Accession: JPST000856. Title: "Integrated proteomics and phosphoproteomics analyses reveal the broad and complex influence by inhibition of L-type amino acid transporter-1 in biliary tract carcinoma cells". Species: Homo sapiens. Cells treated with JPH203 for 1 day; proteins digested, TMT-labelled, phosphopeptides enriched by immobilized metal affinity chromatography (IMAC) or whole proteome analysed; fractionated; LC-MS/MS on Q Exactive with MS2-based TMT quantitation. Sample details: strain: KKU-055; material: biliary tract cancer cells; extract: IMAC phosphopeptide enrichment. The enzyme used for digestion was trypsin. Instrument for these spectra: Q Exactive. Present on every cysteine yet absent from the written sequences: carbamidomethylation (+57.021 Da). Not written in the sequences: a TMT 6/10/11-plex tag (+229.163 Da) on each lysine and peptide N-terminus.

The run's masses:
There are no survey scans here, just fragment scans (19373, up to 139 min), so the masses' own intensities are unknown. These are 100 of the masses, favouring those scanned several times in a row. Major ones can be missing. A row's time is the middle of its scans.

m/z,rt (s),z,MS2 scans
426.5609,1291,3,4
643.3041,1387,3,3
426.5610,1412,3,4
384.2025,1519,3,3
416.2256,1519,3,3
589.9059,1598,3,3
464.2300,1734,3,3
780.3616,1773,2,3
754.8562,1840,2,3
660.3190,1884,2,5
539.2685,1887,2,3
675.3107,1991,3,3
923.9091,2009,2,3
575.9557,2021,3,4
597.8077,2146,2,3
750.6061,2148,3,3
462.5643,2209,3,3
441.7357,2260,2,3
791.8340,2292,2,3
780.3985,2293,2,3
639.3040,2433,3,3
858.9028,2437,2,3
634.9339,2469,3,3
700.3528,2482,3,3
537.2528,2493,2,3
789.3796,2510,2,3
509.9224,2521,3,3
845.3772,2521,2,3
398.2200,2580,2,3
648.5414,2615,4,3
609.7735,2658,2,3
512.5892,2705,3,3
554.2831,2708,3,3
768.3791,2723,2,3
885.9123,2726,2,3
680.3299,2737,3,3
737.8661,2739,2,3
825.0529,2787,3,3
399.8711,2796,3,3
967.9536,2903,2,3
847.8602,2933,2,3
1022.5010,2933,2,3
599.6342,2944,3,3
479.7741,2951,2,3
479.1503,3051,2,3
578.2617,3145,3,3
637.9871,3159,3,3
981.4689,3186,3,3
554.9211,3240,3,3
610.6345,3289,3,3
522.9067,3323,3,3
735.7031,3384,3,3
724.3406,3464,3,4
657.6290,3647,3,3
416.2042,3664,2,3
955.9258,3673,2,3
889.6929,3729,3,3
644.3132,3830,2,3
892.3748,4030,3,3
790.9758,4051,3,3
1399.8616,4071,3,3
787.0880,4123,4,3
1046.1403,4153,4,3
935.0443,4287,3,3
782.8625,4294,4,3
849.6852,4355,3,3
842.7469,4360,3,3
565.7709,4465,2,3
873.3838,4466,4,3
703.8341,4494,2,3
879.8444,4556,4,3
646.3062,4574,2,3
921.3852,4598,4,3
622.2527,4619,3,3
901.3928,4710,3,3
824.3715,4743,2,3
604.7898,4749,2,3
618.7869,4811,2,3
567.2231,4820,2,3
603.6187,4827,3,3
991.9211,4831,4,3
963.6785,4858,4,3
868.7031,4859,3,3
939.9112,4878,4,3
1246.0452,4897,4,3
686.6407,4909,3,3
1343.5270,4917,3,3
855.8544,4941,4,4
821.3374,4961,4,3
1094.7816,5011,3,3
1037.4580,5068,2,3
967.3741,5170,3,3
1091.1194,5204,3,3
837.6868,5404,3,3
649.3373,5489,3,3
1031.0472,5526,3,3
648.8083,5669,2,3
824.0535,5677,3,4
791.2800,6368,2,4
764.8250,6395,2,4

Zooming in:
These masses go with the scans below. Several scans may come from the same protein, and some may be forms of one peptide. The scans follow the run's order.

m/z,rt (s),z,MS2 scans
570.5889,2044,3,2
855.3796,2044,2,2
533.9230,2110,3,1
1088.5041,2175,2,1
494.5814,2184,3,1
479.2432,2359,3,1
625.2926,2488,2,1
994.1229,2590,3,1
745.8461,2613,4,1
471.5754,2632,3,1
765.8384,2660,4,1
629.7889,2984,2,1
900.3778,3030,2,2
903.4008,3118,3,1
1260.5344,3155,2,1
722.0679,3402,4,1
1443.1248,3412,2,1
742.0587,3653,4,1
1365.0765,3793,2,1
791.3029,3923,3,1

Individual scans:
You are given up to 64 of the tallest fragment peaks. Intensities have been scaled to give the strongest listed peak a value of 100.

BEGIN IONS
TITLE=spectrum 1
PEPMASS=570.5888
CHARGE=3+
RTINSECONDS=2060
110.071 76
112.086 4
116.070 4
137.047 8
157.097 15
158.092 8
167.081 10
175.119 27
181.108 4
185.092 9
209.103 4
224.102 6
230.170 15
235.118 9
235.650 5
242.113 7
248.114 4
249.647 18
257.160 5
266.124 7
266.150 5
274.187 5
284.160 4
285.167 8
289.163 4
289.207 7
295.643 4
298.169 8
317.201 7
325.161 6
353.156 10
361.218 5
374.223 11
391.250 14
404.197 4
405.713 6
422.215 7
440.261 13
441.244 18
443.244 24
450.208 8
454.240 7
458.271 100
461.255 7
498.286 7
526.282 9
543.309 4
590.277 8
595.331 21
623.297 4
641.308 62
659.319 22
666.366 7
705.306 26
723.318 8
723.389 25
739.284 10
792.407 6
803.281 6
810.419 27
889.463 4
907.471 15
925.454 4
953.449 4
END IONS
Ranked matches:
#1 SGS(ph)M(ox)DPSGAHPSVR - almost certain
Protein: KH domain-containing, RNA-binding, signal transduction-associated protein 1 (KHDRBS1, Q07666)
Identified fragments: y(1) +R 175.119, y(2) +V 274.187, y(3) +S 361.218, y(4) +P 458.271, y(5) +H 595.331, y(5)^2+ 298.169, y(6) +A 666.366, y(7) +G 723.389, y(8) +S 810.419, y(8)^2+ 405.713, y(9) +P 907.471, y(9)^2+ 454.240, b(1) +S 317.201, b(2) +G 374.223, b(5) +S(ph)M(ox)D 803.281, y(1)-17 158.092, y(2)-17 257.160, y(4)-18 440.261, y(4)-17 441.244, y(5)-18^2+ 289.163, y(8)-18 792.407, y(9)-18 889.463, b(3)-98 443.244, b(4)-98 590.277, b(5)-98 705.306, b(5)-64 739.284, a(1) 289.207, int. PS-28 157.097, int. PS-18 167.081, int. AH-28 181.108, int. PS 185.092, int. AH 209.103, int. PSG-18 224.102, int. HP 235.118, int. PSG 242.113, int. GAH 266.124, int. PSV-18 266.150, int. PSV 284.160, int. SGAH 353.156, int. PSGAH 450.208, immonium H 110.071, immonium R-17 112.086, whole tag 230.170

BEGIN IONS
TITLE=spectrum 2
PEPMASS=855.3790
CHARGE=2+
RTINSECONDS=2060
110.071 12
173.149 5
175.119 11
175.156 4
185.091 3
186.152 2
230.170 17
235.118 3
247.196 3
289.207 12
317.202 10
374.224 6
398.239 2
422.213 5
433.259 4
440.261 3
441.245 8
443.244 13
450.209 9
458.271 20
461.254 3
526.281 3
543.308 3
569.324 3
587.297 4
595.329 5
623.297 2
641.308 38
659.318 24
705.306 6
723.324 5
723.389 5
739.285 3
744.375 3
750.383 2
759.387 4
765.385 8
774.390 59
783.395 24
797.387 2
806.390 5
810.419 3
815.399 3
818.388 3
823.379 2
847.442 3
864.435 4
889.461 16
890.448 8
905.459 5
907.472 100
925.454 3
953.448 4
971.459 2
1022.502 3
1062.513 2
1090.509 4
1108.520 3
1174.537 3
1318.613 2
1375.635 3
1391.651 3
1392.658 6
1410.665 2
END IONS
Same neutral mass as scan 1, at another charge and at about the same time. Recurring here: that scan's b(1), b(2), y(1), y(4), y(5), y(7), y(8) and y(9).
Ranked matches:
#1 SGS(ph)M(ox)DPSGAHPSVR - almost certain
Protein: KH domain-containing, RNA-binding, signal transduction-associated protein 1 (KHDRBS1, Q07666)
Identified fragments: y(1) +R 175.119, y(4) +PSV 458.271, y(5) +H 595.329, y(7) +GA 723.389, y(8) +S 810.419, y(9) +P 907.472, y(10) +D 1022.502, b(1) +S 317.202, b(2) +G 374.224, y(4)-18 440.261, y(4)-17 441.245, y(9)-18 889.461, y(9)-17 890.448, b(3)-98 443.244, b(5)-98 705.306, b(5)-64 739.285, a(1) 289.207, prec-98^2+ 806.390, prec-64^2+ 823.379, int. PS 185.091, int. HP 235.118, int. PSGAH 450.209, immonium H 110.071, whole tag 230.170

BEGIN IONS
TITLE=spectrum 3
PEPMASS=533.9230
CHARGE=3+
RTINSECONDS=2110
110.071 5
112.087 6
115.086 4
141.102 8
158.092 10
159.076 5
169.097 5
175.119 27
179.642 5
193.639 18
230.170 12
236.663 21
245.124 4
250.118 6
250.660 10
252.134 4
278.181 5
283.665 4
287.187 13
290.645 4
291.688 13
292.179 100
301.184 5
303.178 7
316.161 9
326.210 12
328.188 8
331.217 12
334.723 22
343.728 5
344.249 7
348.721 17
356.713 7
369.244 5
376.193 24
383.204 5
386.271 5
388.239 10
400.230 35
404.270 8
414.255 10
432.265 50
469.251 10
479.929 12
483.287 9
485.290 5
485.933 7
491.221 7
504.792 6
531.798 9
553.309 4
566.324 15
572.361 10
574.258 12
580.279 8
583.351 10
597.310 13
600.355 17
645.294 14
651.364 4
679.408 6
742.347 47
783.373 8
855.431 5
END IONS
Ranked matches:
#1 RNT(ph)LPAM(ox)DNSR - almost certain
Protein: GRB2-associated-binding protein 2 (GAB2, Q9UQC2)
Identified fragments: y(1) +R 175.119, y(3) +NS 376.193, y(4) +D 491.221, b(1) +R 386.271, b(1)^2+ 193.639, b(2)^2+ +N 250.660, y(1)-17 158.092, y(2)-17 245.124, y(5)-64 574.258, y(6)-64 645.294, y(7)-64 742.347, y(8)-64 855.431, b(2)-17 483.287, b(3)-98 583.351, b(3)-98^2+ 292.179, b(4)-98^2+ 348.721, immonium R-17 112.087, whole tag 230.170

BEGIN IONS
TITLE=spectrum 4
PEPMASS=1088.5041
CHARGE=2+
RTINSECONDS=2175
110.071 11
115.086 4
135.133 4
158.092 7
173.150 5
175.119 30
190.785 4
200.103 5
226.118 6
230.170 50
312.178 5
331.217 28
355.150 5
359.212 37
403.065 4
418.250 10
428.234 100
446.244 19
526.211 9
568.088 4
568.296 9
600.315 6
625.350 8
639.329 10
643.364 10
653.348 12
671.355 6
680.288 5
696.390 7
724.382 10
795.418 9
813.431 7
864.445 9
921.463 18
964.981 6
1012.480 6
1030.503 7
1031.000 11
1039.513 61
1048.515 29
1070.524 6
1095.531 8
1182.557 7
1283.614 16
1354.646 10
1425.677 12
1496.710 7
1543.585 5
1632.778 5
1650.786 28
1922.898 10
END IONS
Ranked matches:
#1 ES(ph)PGAAATSSSGPQAQQHR - almost certain
Protein: 7SK snRNA methylphosphate capping enzyme (MEPCE, Q7L2J0)
Identified fragments: y(1) +R 175.119, y(2) +H 312.178, y(4) +QQ 568.296, y(5) +A 639.329, y(7) +PQ 864.445, y(8) +G 921.463, y(10) +SS 1095.531, y(11) +S 1182.557, y(12) +T 1283.614, y(13) +A 1354.646, y(14) +A 1425.677, y(15) +A 1496.710, y(17) +PG 1650.786, b(1) +E 359.212, b(2) +S(ph) 526.211, b(4) +PG 680.288, y(1)-17 158.092, y(17)-18 1632.778, b(2)-98 428.234, b(5)-98 653.348, b(6)-98 724.382, b(7)-98 795.418, b(10)-98 1070.524, a(1) 331.217, prec-98^2+ 1039.513, int. QA 200.103, int. PQ 226.118, immonium H 110.071, whole tag 230.170

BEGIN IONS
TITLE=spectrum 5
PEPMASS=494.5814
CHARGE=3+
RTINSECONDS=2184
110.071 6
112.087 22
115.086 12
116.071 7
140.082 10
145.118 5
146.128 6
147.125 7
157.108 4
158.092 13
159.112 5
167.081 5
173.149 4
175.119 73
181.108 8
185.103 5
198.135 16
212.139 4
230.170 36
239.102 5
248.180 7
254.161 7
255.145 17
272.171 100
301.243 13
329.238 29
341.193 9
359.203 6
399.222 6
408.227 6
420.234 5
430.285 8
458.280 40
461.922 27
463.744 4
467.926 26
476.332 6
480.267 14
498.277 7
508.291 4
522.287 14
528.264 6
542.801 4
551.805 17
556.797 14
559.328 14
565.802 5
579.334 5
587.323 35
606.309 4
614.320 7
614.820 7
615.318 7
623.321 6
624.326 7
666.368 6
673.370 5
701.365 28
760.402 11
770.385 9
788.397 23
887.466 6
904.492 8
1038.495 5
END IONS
Ranked matches:
#1 VEENSVRS(ph)PR - almost certain
Protein: PHD finger protein 3 (PHF3, Q92576)
Identified fragments: y(1) +R 175.119, y(2) +P 272.171, b(1) +V 329.238, b(2) +E 458.280, b(3) +E 587.323, b(4) +N 701.365, b(5) +S 788.397, b(6) +V 887.466, b(7)^2+ +R 522.287, y(1)-18 157.108, y(1)-17 158.092, y(2)-18 254.161, y(2)-17 255.145, y(3)-98 341.193, y(7)-98^2+ 399.222, y(8)-98^2+ 463.744, y(9)-98^2+ 528.264, b(5)-18 770.385, b(8)-98^2+ 556.797, a(1) 301.243, a(2) 430.285, a(3) 559.328, a(4) 673.370, a(5) 760.402, prec-98^3+ 461.922, immonium R-17 112.087, whole tag 230.170

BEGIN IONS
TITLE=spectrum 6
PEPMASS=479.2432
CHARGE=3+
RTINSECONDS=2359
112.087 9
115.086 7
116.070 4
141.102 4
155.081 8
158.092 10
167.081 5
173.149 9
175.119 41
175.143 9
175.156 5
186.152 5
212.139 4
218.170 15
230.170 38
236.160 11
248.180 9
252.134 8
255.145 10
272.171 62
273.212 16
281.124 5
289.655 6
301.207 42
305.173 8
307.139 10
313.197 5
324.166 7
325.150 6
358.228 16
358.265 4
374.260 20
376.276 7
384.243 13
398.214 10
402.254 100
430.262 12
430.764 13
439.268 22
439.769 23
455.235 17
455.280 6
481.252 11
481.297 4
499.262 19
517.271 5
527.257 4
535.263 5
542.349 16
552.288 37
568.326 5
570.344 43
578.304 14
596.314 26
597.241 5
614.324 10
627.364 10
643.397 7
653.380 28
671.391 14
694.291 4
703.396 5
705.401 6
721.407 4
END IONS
Ranked matches:
#1 ATPATAPGTS(ph)PR - highly likely
#2 ATPATAPGT(ph)SPR - less likely
Positional isomers that this scan does not fully resolve.
Protein: Arf-GAP with GTPase, ANK repeat and PH domain-containing protein 3 (AGAP3, Q96P47)
Identified fragments (first sequence): y(1) +R 175.119, y(2) +P 272.171, y(5) +GTS(ph) 597.241, y(6) +P 694.291, b(1) +A 301.207, b(2) +T 402.254, b(4) +PA 570.344, b(5) +T 671.391, y(1)-17 158.092, y(2)-17 255.145, y(5)-98 499.262, y(6)-98 596.314, b(2)-18 384.243, b(3)-18 481.297, b(5)-18 653.380, a(1) 273.212, a(2) 374.260, a(4) 542.349, a(5) 643.397, int. PG 155.081, immonium R-17 112.087, whole tag 230.170

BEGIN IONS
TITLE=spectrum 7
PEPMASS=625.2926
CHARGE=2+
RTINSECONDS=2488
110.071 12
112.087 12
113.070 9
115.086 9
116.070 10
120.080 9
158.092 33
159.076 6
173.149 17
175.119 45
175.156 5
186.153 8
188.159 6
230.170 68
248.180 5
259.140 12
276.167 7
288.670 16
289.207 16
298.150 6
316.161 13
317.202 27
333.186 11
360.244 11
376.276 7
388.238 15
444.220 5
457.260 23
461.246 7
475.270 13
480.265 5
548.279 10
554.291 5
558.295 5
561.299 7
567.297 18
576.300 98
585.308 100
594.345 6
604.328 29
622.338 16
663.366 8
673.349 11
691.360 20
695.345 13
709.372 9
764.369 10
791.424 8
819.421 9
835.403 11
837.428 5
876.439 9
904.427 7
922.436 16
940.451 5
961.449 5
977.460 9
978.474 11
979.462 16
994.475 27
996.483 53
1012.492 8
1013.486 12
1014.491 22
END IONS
Ranked matches:
#1 SAS(ph)FSQGTR - more likely than not
#2 SASFS(ph)QGTR - less likely
Positional isomers that this scan does not fully resolve.
Protein: GRB2-associated-binding protein 2 (GAB2, Q9UQC2)
Identified fragments (first sequence): y(1) +R 175.119, y(2) +T 276.167, y(3) +G 333.186, y(4) +Q 461.246, y(5) +S 548.279, y(6) +F 695.345, b(1) +S 317.202, b(2) +A 388.238, y(1)-17 158.092, y(2)-17 259.140, y(3)-17 316.161, y(4)-17 444.220, y(7)-98 764.369, y(8)-98 835.403, b(3)-98 457.260, b(4)-98 604.328, b(5)-98 691.360, b(6)-98 819.421, b(7)-98 876.439, a(1) 289.207, a(2) 360.244, prec-98^2+ 576.300, int. GT 159.076, immonium R-17 112.087, immonium F 120.080, whole tag 230.170

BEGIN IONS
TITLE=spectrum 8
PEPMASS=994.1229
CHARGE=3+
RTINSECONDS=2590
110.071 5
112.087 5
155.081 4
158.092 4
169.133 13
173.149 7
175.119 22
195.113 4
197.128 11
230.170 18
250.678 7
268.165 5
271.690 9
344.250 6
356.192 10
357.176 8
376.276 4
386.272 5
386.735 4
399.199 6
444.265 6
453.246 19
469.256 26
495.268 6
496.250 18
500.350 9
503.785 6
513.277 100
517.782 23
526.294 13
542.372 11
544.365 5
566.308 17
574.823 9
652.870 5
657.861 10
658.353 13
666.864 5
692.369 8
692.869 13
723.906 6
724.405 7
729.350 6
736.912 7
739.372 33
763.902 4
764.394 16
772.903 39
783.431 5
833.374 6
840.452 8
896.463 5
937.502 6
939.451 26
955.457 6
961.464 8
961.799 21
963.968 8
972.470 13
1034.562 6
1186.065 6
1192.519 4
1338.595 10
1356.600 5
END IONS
Ranked matches:
#1 RREEGPPPPSPDGASS(ph)DAEPEPPSGR - about even
#2 RREEGPPPPSPDGAS(ph)SDAEPEPPSGR - less likely
#3 RREEGPPPPS(ph)PDGASSDAEPEPPSGR - less likely
Positional isomers that this scan does not fully resolve.
Protein: Structural maintenance of chromosomes protein 4 (SMC4, Q9NTJ3)
Identified fragments (first sequence): y(1) +R 175.119, y(5) 513.277, y(7) +PE 739.372, y(9) +AE 939.451, b(1) +R 386.272, b(2) +R 542.372, b(2)^2+ 271.690, b(7)^2+ 526.294, b(8)^2+ +P 574.823, b(10)^2+ +PS 666.864, b(12)^2+ +PD 772.903, y(1)-17 158.092, y(4)-17 399.199, y(5)-18 495.268, y(5)-17 496.250, y(14)-98 1338.595, b(4)-17 783.431, b(5)-17 840.452, b(6)-17 937.502, b(6)-17^2+ 469.256, b(7)-17 1034.562, b(7)-17^2+ 517.782, b(8)-17^2+ 566.308, b(10)-18^2+ 657.861, b(10)-17^2+ 658.353, b(12)-18^2+ 763.902, b(12)-17^2+ 764.394, b(17)-98^2+ 972.470, prec-98^3+ 961.464, int. GP 155.081, int. PP 195.113, immonium R-17 112.087, whole tag 230.170, prec-98^3+ isotope 961.799

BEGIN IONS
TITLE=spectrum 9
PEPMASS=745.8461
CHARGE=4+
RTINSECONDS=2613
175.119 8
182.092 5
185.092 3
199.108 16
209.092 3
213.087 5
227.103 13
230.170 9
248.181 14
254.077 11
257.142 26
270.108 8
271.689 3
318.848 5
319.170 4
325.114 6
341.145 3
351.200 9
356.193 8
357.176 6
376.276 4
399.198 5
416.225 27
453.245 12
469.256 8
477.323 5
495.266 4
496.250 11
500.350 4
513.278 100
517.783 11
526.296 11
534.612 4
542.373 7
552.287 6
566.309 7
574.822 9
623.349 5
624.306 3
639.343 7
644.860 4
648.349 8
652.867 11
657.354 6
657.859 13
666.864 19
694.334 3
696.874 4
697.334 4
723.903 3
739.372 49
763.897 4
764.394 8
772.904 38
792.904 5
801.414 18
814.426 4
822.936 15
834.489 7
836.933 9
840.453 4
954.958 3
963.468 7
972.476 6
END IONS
Ranked matches:
#1 RREEGPPPPSPDGASS(ph)DAEPEPPSGR - about even
#2 RREEGPPPPSPDGAS(ph)SDAEPEPPSGR - about even
Positional isomers that this scan does not fully resolve.
Protein: Structural maintenance of chromosomes protein 4 (SMC4, Q9NTJ3)
Identified fragments (first sequence): y(1) +R 175.119, y(3) +SG 319.170, y(4) +P 416.225, y(5) +P 513.278, y(5)^2+ 257.142, y(7) +PE 739.372, b(2) +RR 542.373, b(2)^2+ 271.689, b(6)^3+ 318.848, b(7)^2+ +P 526.296, b(7)^3+ 351.200, b(8)^2+ +P 574.822, b(9)^2+ +P 623.349, b(10)^2+ +S 666.864, b(12)^2+ +PD 772.904, b(13)^2+ +G 801.414, b(13)^3+ 534.612, b(14)^2+ +A 836.933, y(4)-17 399.198, y(5)-18 495.266, y(5)-17 496.250, y(6)-18 624.306, b(5)-17 840.453, b(6)-17^2+ 469.256, b(7)-17^2+ 517.783, b(8)-17^2+ 566.309, b(10)-18^2+ 657.859, b(12)-18^2+ 763.897, b(12)-17^2+ 764.394, b(13)-17^2+ 792.904, b(17)-98^2+ 972.476, int. PS 185.092, int. EP-28 199.108, int. EP-18 209.092, int. PD 213.087, int. EP 227.103, int. PDG 270.108, int. PDGA 341.145, whole tag 230.170

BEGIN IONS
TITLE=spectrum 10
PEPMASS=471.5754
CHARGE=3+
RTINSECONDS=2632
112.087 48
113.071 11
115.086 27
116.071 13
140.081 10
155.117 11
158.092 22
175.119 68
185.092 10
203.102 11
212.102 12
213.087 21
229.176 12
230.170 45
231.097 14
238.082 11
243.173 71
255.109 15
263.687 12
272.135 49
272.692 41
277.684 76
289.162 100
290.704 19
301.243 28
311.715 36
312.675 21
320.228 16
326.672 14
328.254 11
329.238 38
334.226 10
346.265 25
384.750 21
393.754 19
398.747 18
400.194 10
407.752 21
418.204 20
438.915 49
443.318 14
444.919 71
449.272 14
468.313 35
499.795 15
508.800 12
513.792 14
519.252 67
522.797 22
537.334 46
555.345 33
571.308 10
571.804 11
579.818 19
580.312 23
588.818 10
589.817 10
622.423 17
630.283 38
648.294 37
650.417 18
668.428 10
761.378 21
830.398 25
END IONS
Ranked matches:
#1 VRS(ph)LETENR - almost certain
Protein: Keratin, type I cytoskeletal 18 (KRT18, P05783) (or a close relative)
Identified fragments: y(1) +R 175.119, y(2) +N 289.162, y(3) +E 418.204, y(4) +T 519.252, y(5) +E 648.294, y(6) +L 761.378, b(1) +V 329.238, b(2)^2+ +R 243.173, b(3)^2+ +S(ph) 326.672, y(1)-17 158.092, y(2)-17 272.135, y(3)-18 400.194, y(5)-18 630.283, y(7)-98 830.398, b(2)-17 468.313, b(3)-98^2+ 277.684, b(4)-98^2+ 334.226, b(5)-98^2+ 398.747, b(6)-98^2+ 449.272, b(7)-98^2+ 513.792, a(1) 301.243, prec-98^3+ 438.915, int. ET-28 203.102, int. ET-18 213.087, int. ET 231.097, immonium R-17 112.087, whole tag 230.170

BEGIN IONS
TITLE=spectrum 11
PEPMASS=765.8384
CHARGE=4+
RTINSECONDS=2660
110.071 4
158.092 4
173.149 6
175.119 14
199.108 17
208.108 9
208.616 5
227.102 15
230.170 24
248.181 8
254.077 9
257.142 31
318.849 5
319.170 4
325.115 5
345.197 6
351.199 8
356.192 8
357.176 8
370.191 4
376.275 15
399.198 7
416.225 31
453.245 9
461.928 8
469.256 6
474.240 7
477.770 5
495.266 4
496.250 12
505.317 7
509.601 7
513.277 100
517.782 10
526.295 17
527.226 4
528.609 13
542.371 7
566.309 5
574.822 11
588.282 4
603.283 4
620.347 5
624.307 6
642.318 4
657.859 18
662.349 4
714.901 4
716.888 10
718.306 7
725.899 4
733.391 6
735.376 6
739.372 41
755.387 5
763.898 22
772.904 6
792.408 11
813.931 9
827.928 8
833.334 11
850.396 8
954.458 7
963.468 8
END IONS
Ranked matches:
#1 RREEGPPPPS(ph)PDGASS(ph)DAEPEPPSGR - about even
#2 RREEGPPPPS(ph)PDGAS(ph)SDAEPEPPSGR - about even
Positional isomers that this scan does not fully resolve.
Protein: Structural maintenance of chromosomes protein 4 (SMC4, Q9NTJ3)
Identified fragments (first sequence): y(1) +R 175.119, y(3) +SG 319.170, y(4) +P 416.225, y(4)^2+ 208.616, y(5) +P 513.277, y(5)^2+ 257.142, y(6) +E 642.318, y(7) +P 739.372, y(7)^2+ 370.191, b(2) +RR 542.371, b(6)^2+ 477.770, b(6)^3+ 318.849, b(7)^2+ +P 526.295, b(7)^3+ 351.199, b(8)^2+ +P 574.822, y(1)-17 158.092, y(4)-17 399.198, y(5)-18 495.266, y(5)-17 496.250, y(6)-18 624.307, y(8)-18 850.396, b(6)-17^2+ 469.256, b(7)-17^2+ 517.782, b(8)-17^2+ 566.309, b(10)-98^2+ 657.859, b(12)-98^2+ 763.898, b(13)-98^2+ 792.408, b(14)-98^2+ 827.928, int. EP-28 199.108, int. EP 227.102, whole tag 230.170

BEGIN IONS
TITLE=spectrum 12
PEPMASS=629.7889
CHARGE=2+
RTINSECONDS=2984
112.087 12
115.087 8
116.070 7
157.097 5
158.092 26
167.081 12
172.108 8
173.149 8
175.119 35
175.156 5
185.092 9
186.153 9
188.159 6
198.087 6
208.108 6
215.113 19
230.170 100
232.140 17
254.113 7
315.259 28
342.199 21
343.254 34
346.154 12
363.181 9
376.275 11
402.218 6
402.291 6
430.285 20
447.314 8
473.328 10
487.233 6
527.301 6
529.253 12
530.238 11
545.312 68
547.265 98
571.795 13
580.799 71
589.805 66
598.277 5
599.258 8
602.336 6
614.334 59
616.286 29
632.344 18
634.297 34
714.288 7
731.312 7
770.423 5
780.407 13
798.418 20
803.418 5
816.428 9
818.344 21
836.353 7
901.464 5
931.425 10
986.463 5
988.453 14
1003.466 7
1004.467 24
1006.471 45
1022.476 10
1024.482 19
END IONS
Ranked matches:
#1 LSDS(ph)PSMGR - highly likely
#2 LSDSPS(ph)MGR - less likely
Positional isomers that this scan does not fully resolve.
Protein: Protocadherin-7 (PCDH7, O60245)
Identified fragments (first sequence): y(1) +R 175.119, y(2) +G 232.140, y(3) +M 363.181, y(5) +PS 547.265, b(1) +L 343.254, b(2) +S 430.285, b(3) +D 545.312, y(1)-17 158.092, y(2)-17 215.113, y(3)-17 346.154, y(5)-18 529.253, y(5)-17 530.238, y(6)-98 616.286, y(7)-98 731.312, y(8)-98 818.344, b(3)-18 527.301, b(4)-98 614.334, b(6)-98 798.418, a(1) 315.259, a(2) 402.291, prec-98^2+ 580.799, int. PS-28 157.097, int. PS-18 167.081, int. PS 185.092, immonium R-17 112.087, whole tag 230.170

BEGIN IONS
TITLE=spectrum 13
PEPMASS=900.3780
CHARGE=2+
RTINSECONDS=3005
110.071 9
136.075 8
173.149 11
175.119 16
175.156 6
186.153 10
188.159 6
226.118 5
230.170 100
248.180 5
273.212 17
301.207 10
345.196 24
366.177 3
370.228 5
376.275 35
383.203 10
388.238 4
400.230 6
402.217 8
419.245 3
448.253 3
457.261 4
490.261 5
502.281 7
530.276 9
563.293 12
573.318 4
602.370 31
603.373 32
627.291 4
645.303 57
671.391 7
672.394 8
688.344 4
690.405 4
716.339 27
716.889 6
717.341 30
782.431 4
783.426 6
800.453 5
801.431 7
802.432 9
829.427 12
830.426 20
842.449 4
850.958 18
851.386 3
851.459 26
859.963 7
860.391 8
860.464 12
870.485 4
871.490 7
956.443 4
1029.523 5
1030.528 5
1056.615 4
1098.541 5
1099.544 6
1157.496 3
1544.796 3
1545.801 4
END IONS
Ranked matches:
#1 ASS(ph)CETYEYPQR - more likely than not
#2 AS(ph)SCETYEYPQR - less likely
Positional isomers that this scan does not fully resolve.
Protein: GRB2-associated-binding protein 2 (GAB2, Q9UQC2), if the peptide is right
Identified fragments (first sequence): y(1) +R 175.119, y(3) +PQ 400.230, y(4) +Y 563.293, y(7) +TYE 956.443, b(1) +A 301.207, b(2) +S 388.238, y(3)-17 383.203, b(2)-18 370.228, b(3)-98 457.261, a(1) 273.212, prec-98^2+ 851.386, immonium Y 136.075, whole tag 230.170

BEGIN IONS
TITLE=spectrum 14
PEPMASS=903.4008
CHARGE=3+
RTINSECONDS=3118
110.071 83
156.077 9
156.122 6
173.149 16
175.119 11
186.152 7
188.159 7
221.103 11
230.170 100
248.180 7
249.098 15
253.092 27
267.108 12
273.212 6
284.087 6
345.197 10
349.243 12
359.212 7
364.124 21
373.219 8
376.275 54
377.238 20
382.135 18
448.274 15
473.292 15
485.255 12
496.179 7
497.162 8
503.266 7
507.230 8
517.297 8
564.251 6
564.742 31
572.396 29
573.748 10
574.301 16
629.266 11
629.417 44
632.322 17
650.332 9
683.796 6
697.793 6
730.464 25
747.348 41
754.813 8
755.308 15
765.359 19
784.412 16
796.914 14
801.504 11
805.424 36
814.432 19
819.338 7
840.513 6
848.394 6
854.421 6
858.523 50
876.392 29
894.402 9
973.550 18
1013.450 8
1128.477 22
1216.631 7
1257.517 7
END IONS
Ranked matches:
#1 FAS(ph)DDEHDEHDENGATGPVK - almost certain
Protein: Lupus La protein (SSB, P05455)
Identified fragments: y(1) +K 376.275, y(3) +PV 572.396, y(4) +G 629.417, y(5) +T 730.464, y(6) +A 801.504, y(7) +G 858.523, y(10) +DEN 1216.631, b(1) +F 377.238, b(2) +A 448.274, y(7)-18 840.513, b(3)-98 517.297, b(4)-98 632.322, b(5)-98 747.348, b(6)-98 876.392, b(7)-98 1013.450, b(7)-98^2+ 507.230, b(8)-98 1128.477, b(8)-98^2+ 564.742, b(9)-98 1257.517, b(9)-98^2+ 629.266, b(10)-98^2+ 697.793, b(11)-98^2+ 755.308, a(1) 349.243, int. EH-18 249.098, int. HD 253.092, int. EH 267.108, int. DEH-18 364.124, int. DEH 382.135, int. HDEN 496.179, int. DDEH 497.162, immonium H 110.071, whole tag 230.170

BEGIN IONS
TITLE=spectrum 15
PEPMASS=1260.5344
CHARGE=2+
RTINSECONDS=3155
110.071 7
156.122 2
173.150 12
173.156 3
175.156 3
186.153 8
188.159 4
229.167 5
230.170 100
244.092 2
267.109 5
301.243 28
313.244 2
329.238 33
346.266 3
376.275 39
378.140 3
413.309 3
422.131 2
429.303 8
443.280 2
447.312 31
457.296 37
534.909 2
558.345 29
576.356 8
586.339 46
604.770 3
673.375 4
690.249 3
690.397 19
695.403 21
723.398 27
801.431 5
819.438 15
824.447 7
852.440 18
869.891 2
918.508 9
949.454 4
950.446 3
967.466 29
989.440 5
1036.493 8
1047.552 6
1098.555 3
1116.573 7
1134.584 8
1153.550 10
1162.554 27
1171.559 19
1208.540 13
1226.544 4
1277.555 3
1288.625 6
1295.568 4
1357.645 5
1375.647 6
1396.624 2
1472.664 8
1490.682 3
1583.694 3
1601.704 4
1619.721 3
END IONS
Ranked matches:
#1 VQEHEDS(ph)GDS(ph)EVENEAK - almost certain
Protein: U3 small nucleolar RNA-associated protein 18 homolog (UTP18, Q9Y5J1)
Identified fragments: y(1) +K 376.275, y(2) +A 447.312, y(3) +E 576.356, y(4) +N 690.397, y(5) +E 819.438, y(6) +V 918.508, y(7) +E 1047.552, b(1) +V 329.238, b(2) +Q 457.296, b(3) +E 586.339, b(4) +H 723.398, b(5) +E 852.440, b(6) +D 967.466, y(4)-17 673.375, y(5)-18 801.431, y(8)-98 1116.573, y(10)-98 1288.625, b(6)-18 949.454, b(6)-17 950.446, b(7)-98 1036.493, b(9)-98 1208.540, b(9)-98^2+ 604.770, a(1) 301.243, a(2) 429.303, a(3) 558.345, a(4) 695.403, a(5) 824.447, int. EN 244.092, int. EH 267.109, immonium H 110.071, whole tag 230.170

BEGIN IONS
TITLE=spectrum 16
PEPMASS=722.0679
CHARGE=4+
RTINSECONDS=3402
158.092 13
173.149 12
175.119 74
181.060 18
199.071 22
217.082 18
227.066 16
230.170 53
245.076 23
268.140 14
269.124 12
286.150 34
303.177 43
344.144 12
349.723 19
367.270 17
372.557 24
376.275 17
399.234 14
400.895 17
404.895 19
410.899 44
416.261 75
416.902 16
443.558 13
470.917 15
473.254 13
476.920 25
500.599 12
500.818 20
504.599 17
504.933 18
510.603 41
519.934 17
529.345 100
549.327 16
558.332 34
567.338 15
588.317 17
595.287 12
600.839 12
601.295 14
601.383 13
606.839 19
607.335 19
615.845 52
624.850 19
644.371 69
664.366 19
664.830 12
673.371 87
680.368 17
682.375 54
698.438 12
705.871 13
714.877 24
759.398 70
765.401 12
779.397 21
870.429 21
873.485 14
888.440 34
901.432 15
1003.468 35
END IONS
Ranked matches:
#1 RKTSS(ph)DDES(ph)EEDEDDLLQR - about even
#2 RKTS(ph)SDDES(ph)EEDEDDLLQR - less likely
#3 RKT(ph)SSDDES(ph)EEDEDDLLQR - less likely
Positional isomers that this scan does not fully resolve.
Protein: U3 small nucleolar RNA-associated protein 18 homolog (UTP18, Q9Y5J1)
Identified fragments (first sequence): y(1) +R 175.119, y(2) +Q 303.177, y(3) +L 416.261, y(4) +L 529.345, y(5) +D 644.371, y(6) +D 759.398, y(7) +E 888.440, y(8) +D 1003.468, b(7)^2+ 664.830, b(7)^3+ 443.558, y(1)-17 158.092, y(2)-17 286.150, y(3)-17 399.234, y(7)-18 870.429, b(5)-98^2+ 500.818, b(6)-98^2+ 558.332, b(7)-98^2+ 615.845, b(8)-98^2+ 680.368, int. DE-28 217.082, int. DE-18 227.066, int. DE 245.076, int. DDL 344.144, whole tag 230.170

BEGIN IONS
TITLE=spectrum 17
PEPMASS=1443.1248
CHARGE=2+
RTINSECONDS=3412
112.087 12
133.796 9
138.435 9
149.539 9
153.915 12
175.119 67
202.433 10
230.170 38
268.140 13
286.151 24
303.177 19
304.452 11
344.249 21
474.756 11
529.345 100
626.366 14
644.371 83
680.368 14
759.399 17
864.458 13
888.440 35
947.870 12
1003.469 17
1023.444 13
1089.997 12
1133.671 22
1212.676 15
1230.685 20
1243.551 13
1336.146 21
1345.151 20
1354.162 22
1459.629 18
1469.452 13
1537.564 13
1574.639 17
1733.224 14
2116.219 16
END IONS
Ranked matches:
#1 RKTS(ph)SDDES(ph)EEDEDDLLQR - about even
#2 RKTSS(ph)DDES(ph)EEDEDDLLQR - less likely
#3 RKT(ph)SSDDES(ph)EEDEDDLLQR - less likely
Positional isomers that this scan does not fully resolve.
Protein: U3 small nucleolar RNA-associated protein 18 homolog (UTP18, Q9Y5J1)
Identified fragments (first sequence): y(1) +R 175.119, y(2) +Q 303.177, y(4) +LL 529.345, y(5) +D 644.371, y(6) +D 759.399, y(7) +E 888.440, y(8) +D 1003.469, y(2)-17 286.151, y(5)-18 626.366, y(10)-18 1243.551, y(12)-98 1459.629, y(13)-98 1574.639, b(7)-98 1230.685, immonium R-17 112.087, whole tag 230.170

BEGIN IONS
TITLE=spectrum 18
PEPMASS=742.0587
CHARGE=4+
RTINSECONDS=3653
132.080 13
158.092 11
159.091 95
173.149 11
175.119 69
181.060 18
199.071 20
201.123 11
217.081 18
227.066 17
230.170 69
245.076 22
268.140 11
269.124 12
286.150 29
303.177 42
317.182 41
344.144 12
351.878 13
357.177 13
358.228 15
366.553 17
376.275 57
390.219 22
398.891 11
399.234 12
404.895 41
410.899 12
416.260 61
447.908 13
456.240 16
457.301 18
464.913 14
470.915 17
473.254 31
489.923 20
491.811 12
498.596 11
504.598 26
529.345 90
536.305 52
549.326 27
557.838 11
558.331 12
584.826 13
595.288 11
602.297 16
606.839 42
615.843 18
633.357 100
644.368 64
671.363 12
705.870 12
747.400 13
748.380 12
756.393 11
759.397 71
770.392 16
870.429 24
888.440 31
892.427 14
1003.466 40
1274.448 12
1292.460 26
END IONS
Ranked matches:
#1 RKTS(ph)S(ph)DDES(ph)EEDEDDLLQR - more likely than not
#2 RKT(ph)SS(ph)DDES(ph)EEDEDDLLQR - less likely
Positional isomers that this scan does not fully resolve.
Protein: U3 small nucleolar RNA-associated protein 18 homolog (UTP18, Q9Y5J1)
Identified fragments (first sequence): y(1) +R 175.119, y(2) +Q 303.177, y(3) +L 416.260, y(4) +L 529.345, y(5) +D 644.368, y(6) +D 759.397, y(7) +E 888.440, y(8) +D 1003.466, y(1)-17 158.092, y(2)-17 286.150, y(3)-17 399.234, y(7)-18 870.429, b(4)-98^2+ 457.301, int. DDL 344.144, whole tag 230.170

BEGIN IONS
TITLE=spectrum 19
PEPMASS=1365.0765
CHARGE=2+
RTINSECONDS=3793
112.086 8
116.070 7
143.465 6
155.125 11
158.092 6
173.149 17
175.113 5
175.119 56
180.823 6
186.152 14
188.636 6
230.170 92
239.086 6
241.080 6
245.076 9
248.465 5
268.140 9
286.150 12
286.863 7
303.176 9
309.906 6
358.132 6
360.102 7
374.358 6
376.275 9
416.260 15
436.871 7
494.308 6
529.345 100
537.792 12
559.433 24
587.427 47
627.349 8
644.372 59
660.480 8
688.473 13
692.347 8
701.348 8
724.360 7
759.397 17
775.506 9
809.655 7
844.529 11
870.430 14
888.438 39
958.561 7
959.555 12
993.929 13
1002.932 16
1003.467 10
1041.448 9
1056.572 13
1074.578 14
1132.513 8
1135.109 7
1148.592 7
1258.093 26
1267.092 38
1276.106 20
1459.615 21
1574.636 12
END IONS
Ranked matches:
#1 KTSS(ph)DDES(ph)EEDEDDLLQR - highly likely
Protein: U3 small nucleolar RNA-associated protein 18 homolog (UTP18, Q9Y5J1)
Identified fragments: y(1) +R 175.119, y(2) +Q 303.176, y(3) +L 416.260, y(4) +L 529.345, y(5) +D 644.372, y(6) +D 759.397, y(7) +E 888.438, y(8) +D 1003.467, y(9) +E 1132.513, b(1) +K 587.427, b(2) +T 688.473, b(3) +S 775.506, y(1)-17 158.092, y(2)-17 286.150, y(5)-17 627.349, y(7)-18 870.430, y(12)-98 1459.615, y(13)-98 1574.636, b(4)-98 844.529, b(5)-98 959.555, b(6)-98 1074.578, a(1) 559.433, a(2) 660.480, int. DE 245.076, int. DDE 360.102, immonium R-17 112.086, whole tag 230.170

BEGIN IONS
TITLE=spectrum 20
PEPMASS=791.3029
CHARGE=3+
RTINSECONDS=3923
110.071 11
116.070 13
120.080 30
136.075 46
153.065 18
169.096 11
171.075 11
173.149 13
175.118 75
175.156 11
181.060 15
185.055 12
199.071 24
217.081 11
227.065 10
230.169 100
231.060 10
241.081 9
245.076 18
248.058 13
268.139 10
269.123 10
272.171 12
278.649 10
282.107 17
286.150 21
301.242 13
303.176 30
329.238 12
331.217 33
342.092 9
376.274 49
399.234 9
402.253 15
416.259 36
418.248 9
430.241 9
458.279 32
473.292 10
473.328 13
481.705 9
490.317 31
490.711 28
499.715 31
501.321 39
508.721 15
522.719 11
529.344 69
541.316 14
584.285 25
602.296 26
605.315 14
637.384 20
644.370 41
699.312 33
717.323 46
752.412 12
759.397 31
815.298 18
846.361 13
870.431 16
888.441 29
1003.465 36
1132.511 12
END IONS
Compared with scan 19, this peptide measures about 357.25 Da lighter. Shared peaks include scan 19's y(2), y(3), y(4), y(5), y(6), y(7), y(8) and y(9). Moved by the same mass: that scan's b(2) to 331.217 (b(1) here), b(3) to 418.248 (b(2) here).
Ranked matches:
#1 TSS(ph)DDES(ph)EEDEDDLLQR - highly likely
Protein: U3 small nucleolar RNA-associated protein 18 homolog (UTP18, Q9Y5J1)
Identified fragments: y(1) +R 175.118, y(2) +Q 303.176, y(3) +L 416.259, y(4) +L 529.344, y(5) +D 644.370, y(6) +D 759.397, y(7) +E 888.441, y(8) +D 1003.465, y(9) +E 1132.511, b(1) +T 331.217, b(2) +S 418.248, b(5) +S(ph)DD 815.298, y(2)-17 286.150, y(3)-17 399.234, y(7)-18 870.431, b(4)-98 602.296, b(5)-98 717.323, b(6)-98 846.361, whole tag 230.169

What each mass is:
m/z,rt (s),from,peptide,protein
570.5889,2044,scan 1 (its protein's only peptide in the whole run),SGS(ph)M(ox)DPSGAHPSVR,KHDRBS1 (rests on one peptide)
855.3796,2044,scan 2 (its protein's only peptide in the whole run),SGS(ph)M(ox)DPSGAHPSVR,KHDRBS1 (rests on one peptide)
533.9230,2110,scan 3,RNT(ph)LPAM(ox)DNSR,GAB2
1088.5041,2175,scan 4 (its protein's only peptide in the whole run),ES(ph)PGAAATSSSGPQAQQHR,MEPCE (rests on one peptide)
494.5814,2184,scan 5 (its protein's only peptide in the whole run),VEENSVRS(ph)PR,PHF3 (rests on one peptide)
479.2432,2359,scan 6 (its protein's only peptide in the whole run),ATPATAPGTS(ph)PR (site uncertain),AGAP3 (rests on one peptide)
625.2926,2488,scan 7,SAS(ph)FSQGTR (site uncertain),GAB2
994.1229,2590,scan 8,RREEGPPPPSPDGASS(ph)DAEPEPPSGR (site uncertain),SMC4
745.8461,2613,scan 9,RREEGPPPPSPDGASS(ph)DAEPEPPSGR (site uncertain),SMC4
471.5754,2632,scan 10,VRS(ph)LETENR,KRT18 (or a close relative)
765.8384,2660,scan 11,RREEGPPPPS(ph)PDGASS(ph)DAEPEPPSGR (site uncertain),SMC4
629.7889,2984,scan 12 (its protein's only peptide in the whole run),LSDS(ph)PSMGR (site uncertain),PCDH7 (rests on one peptide)
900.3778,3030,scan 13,ASS(ph)CETYEYPQR (uncertain),"GAB2, if the peptide is right"
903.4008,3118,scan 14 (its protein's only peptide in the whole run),FAS(ph)DDEHDEHDENGATGPVK,SSB (rests on one peptide)
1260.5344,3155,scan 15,VQEHEDS(ph)GDS(ph)EVENEAK,UTP18
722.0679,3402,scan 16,RKTSS(ph)DDES(ph)EEDEDDLLQR (site uncertain),UTP18
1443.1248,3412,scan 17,RKTS(ph)SDDES(ph)EEDEDDLLQR (site uncertain),UTP18
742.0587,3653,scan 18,RKTS(ph)S(ph)DDES(ph)EEDEDDLLQR (site uncertain),UTP18
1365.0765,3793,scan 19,KTSS(ph)DDES(ph)EEDEDDLLQR,UTP18
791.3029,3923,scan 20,TSS(ph)DDES(ph)EEDEDDLLQR,UTP18

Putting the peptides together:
- Scans 3 and 7: 2 peptides of GRB2-associated-binding protein 2 (GAB2, Q9UQC2). These scans cover residues 208-216 and 389-399 of its 676 residues. Scan 13 may belong here too.
- Scans 15, 16, 17, 18, 19 and 20: 4 peptides of U3 small nucleolar RNA-associated protein 18 homolog (UTP18, Q9Y5J1). These scans cover residues 115-131 and 202-220 of its 556 residues.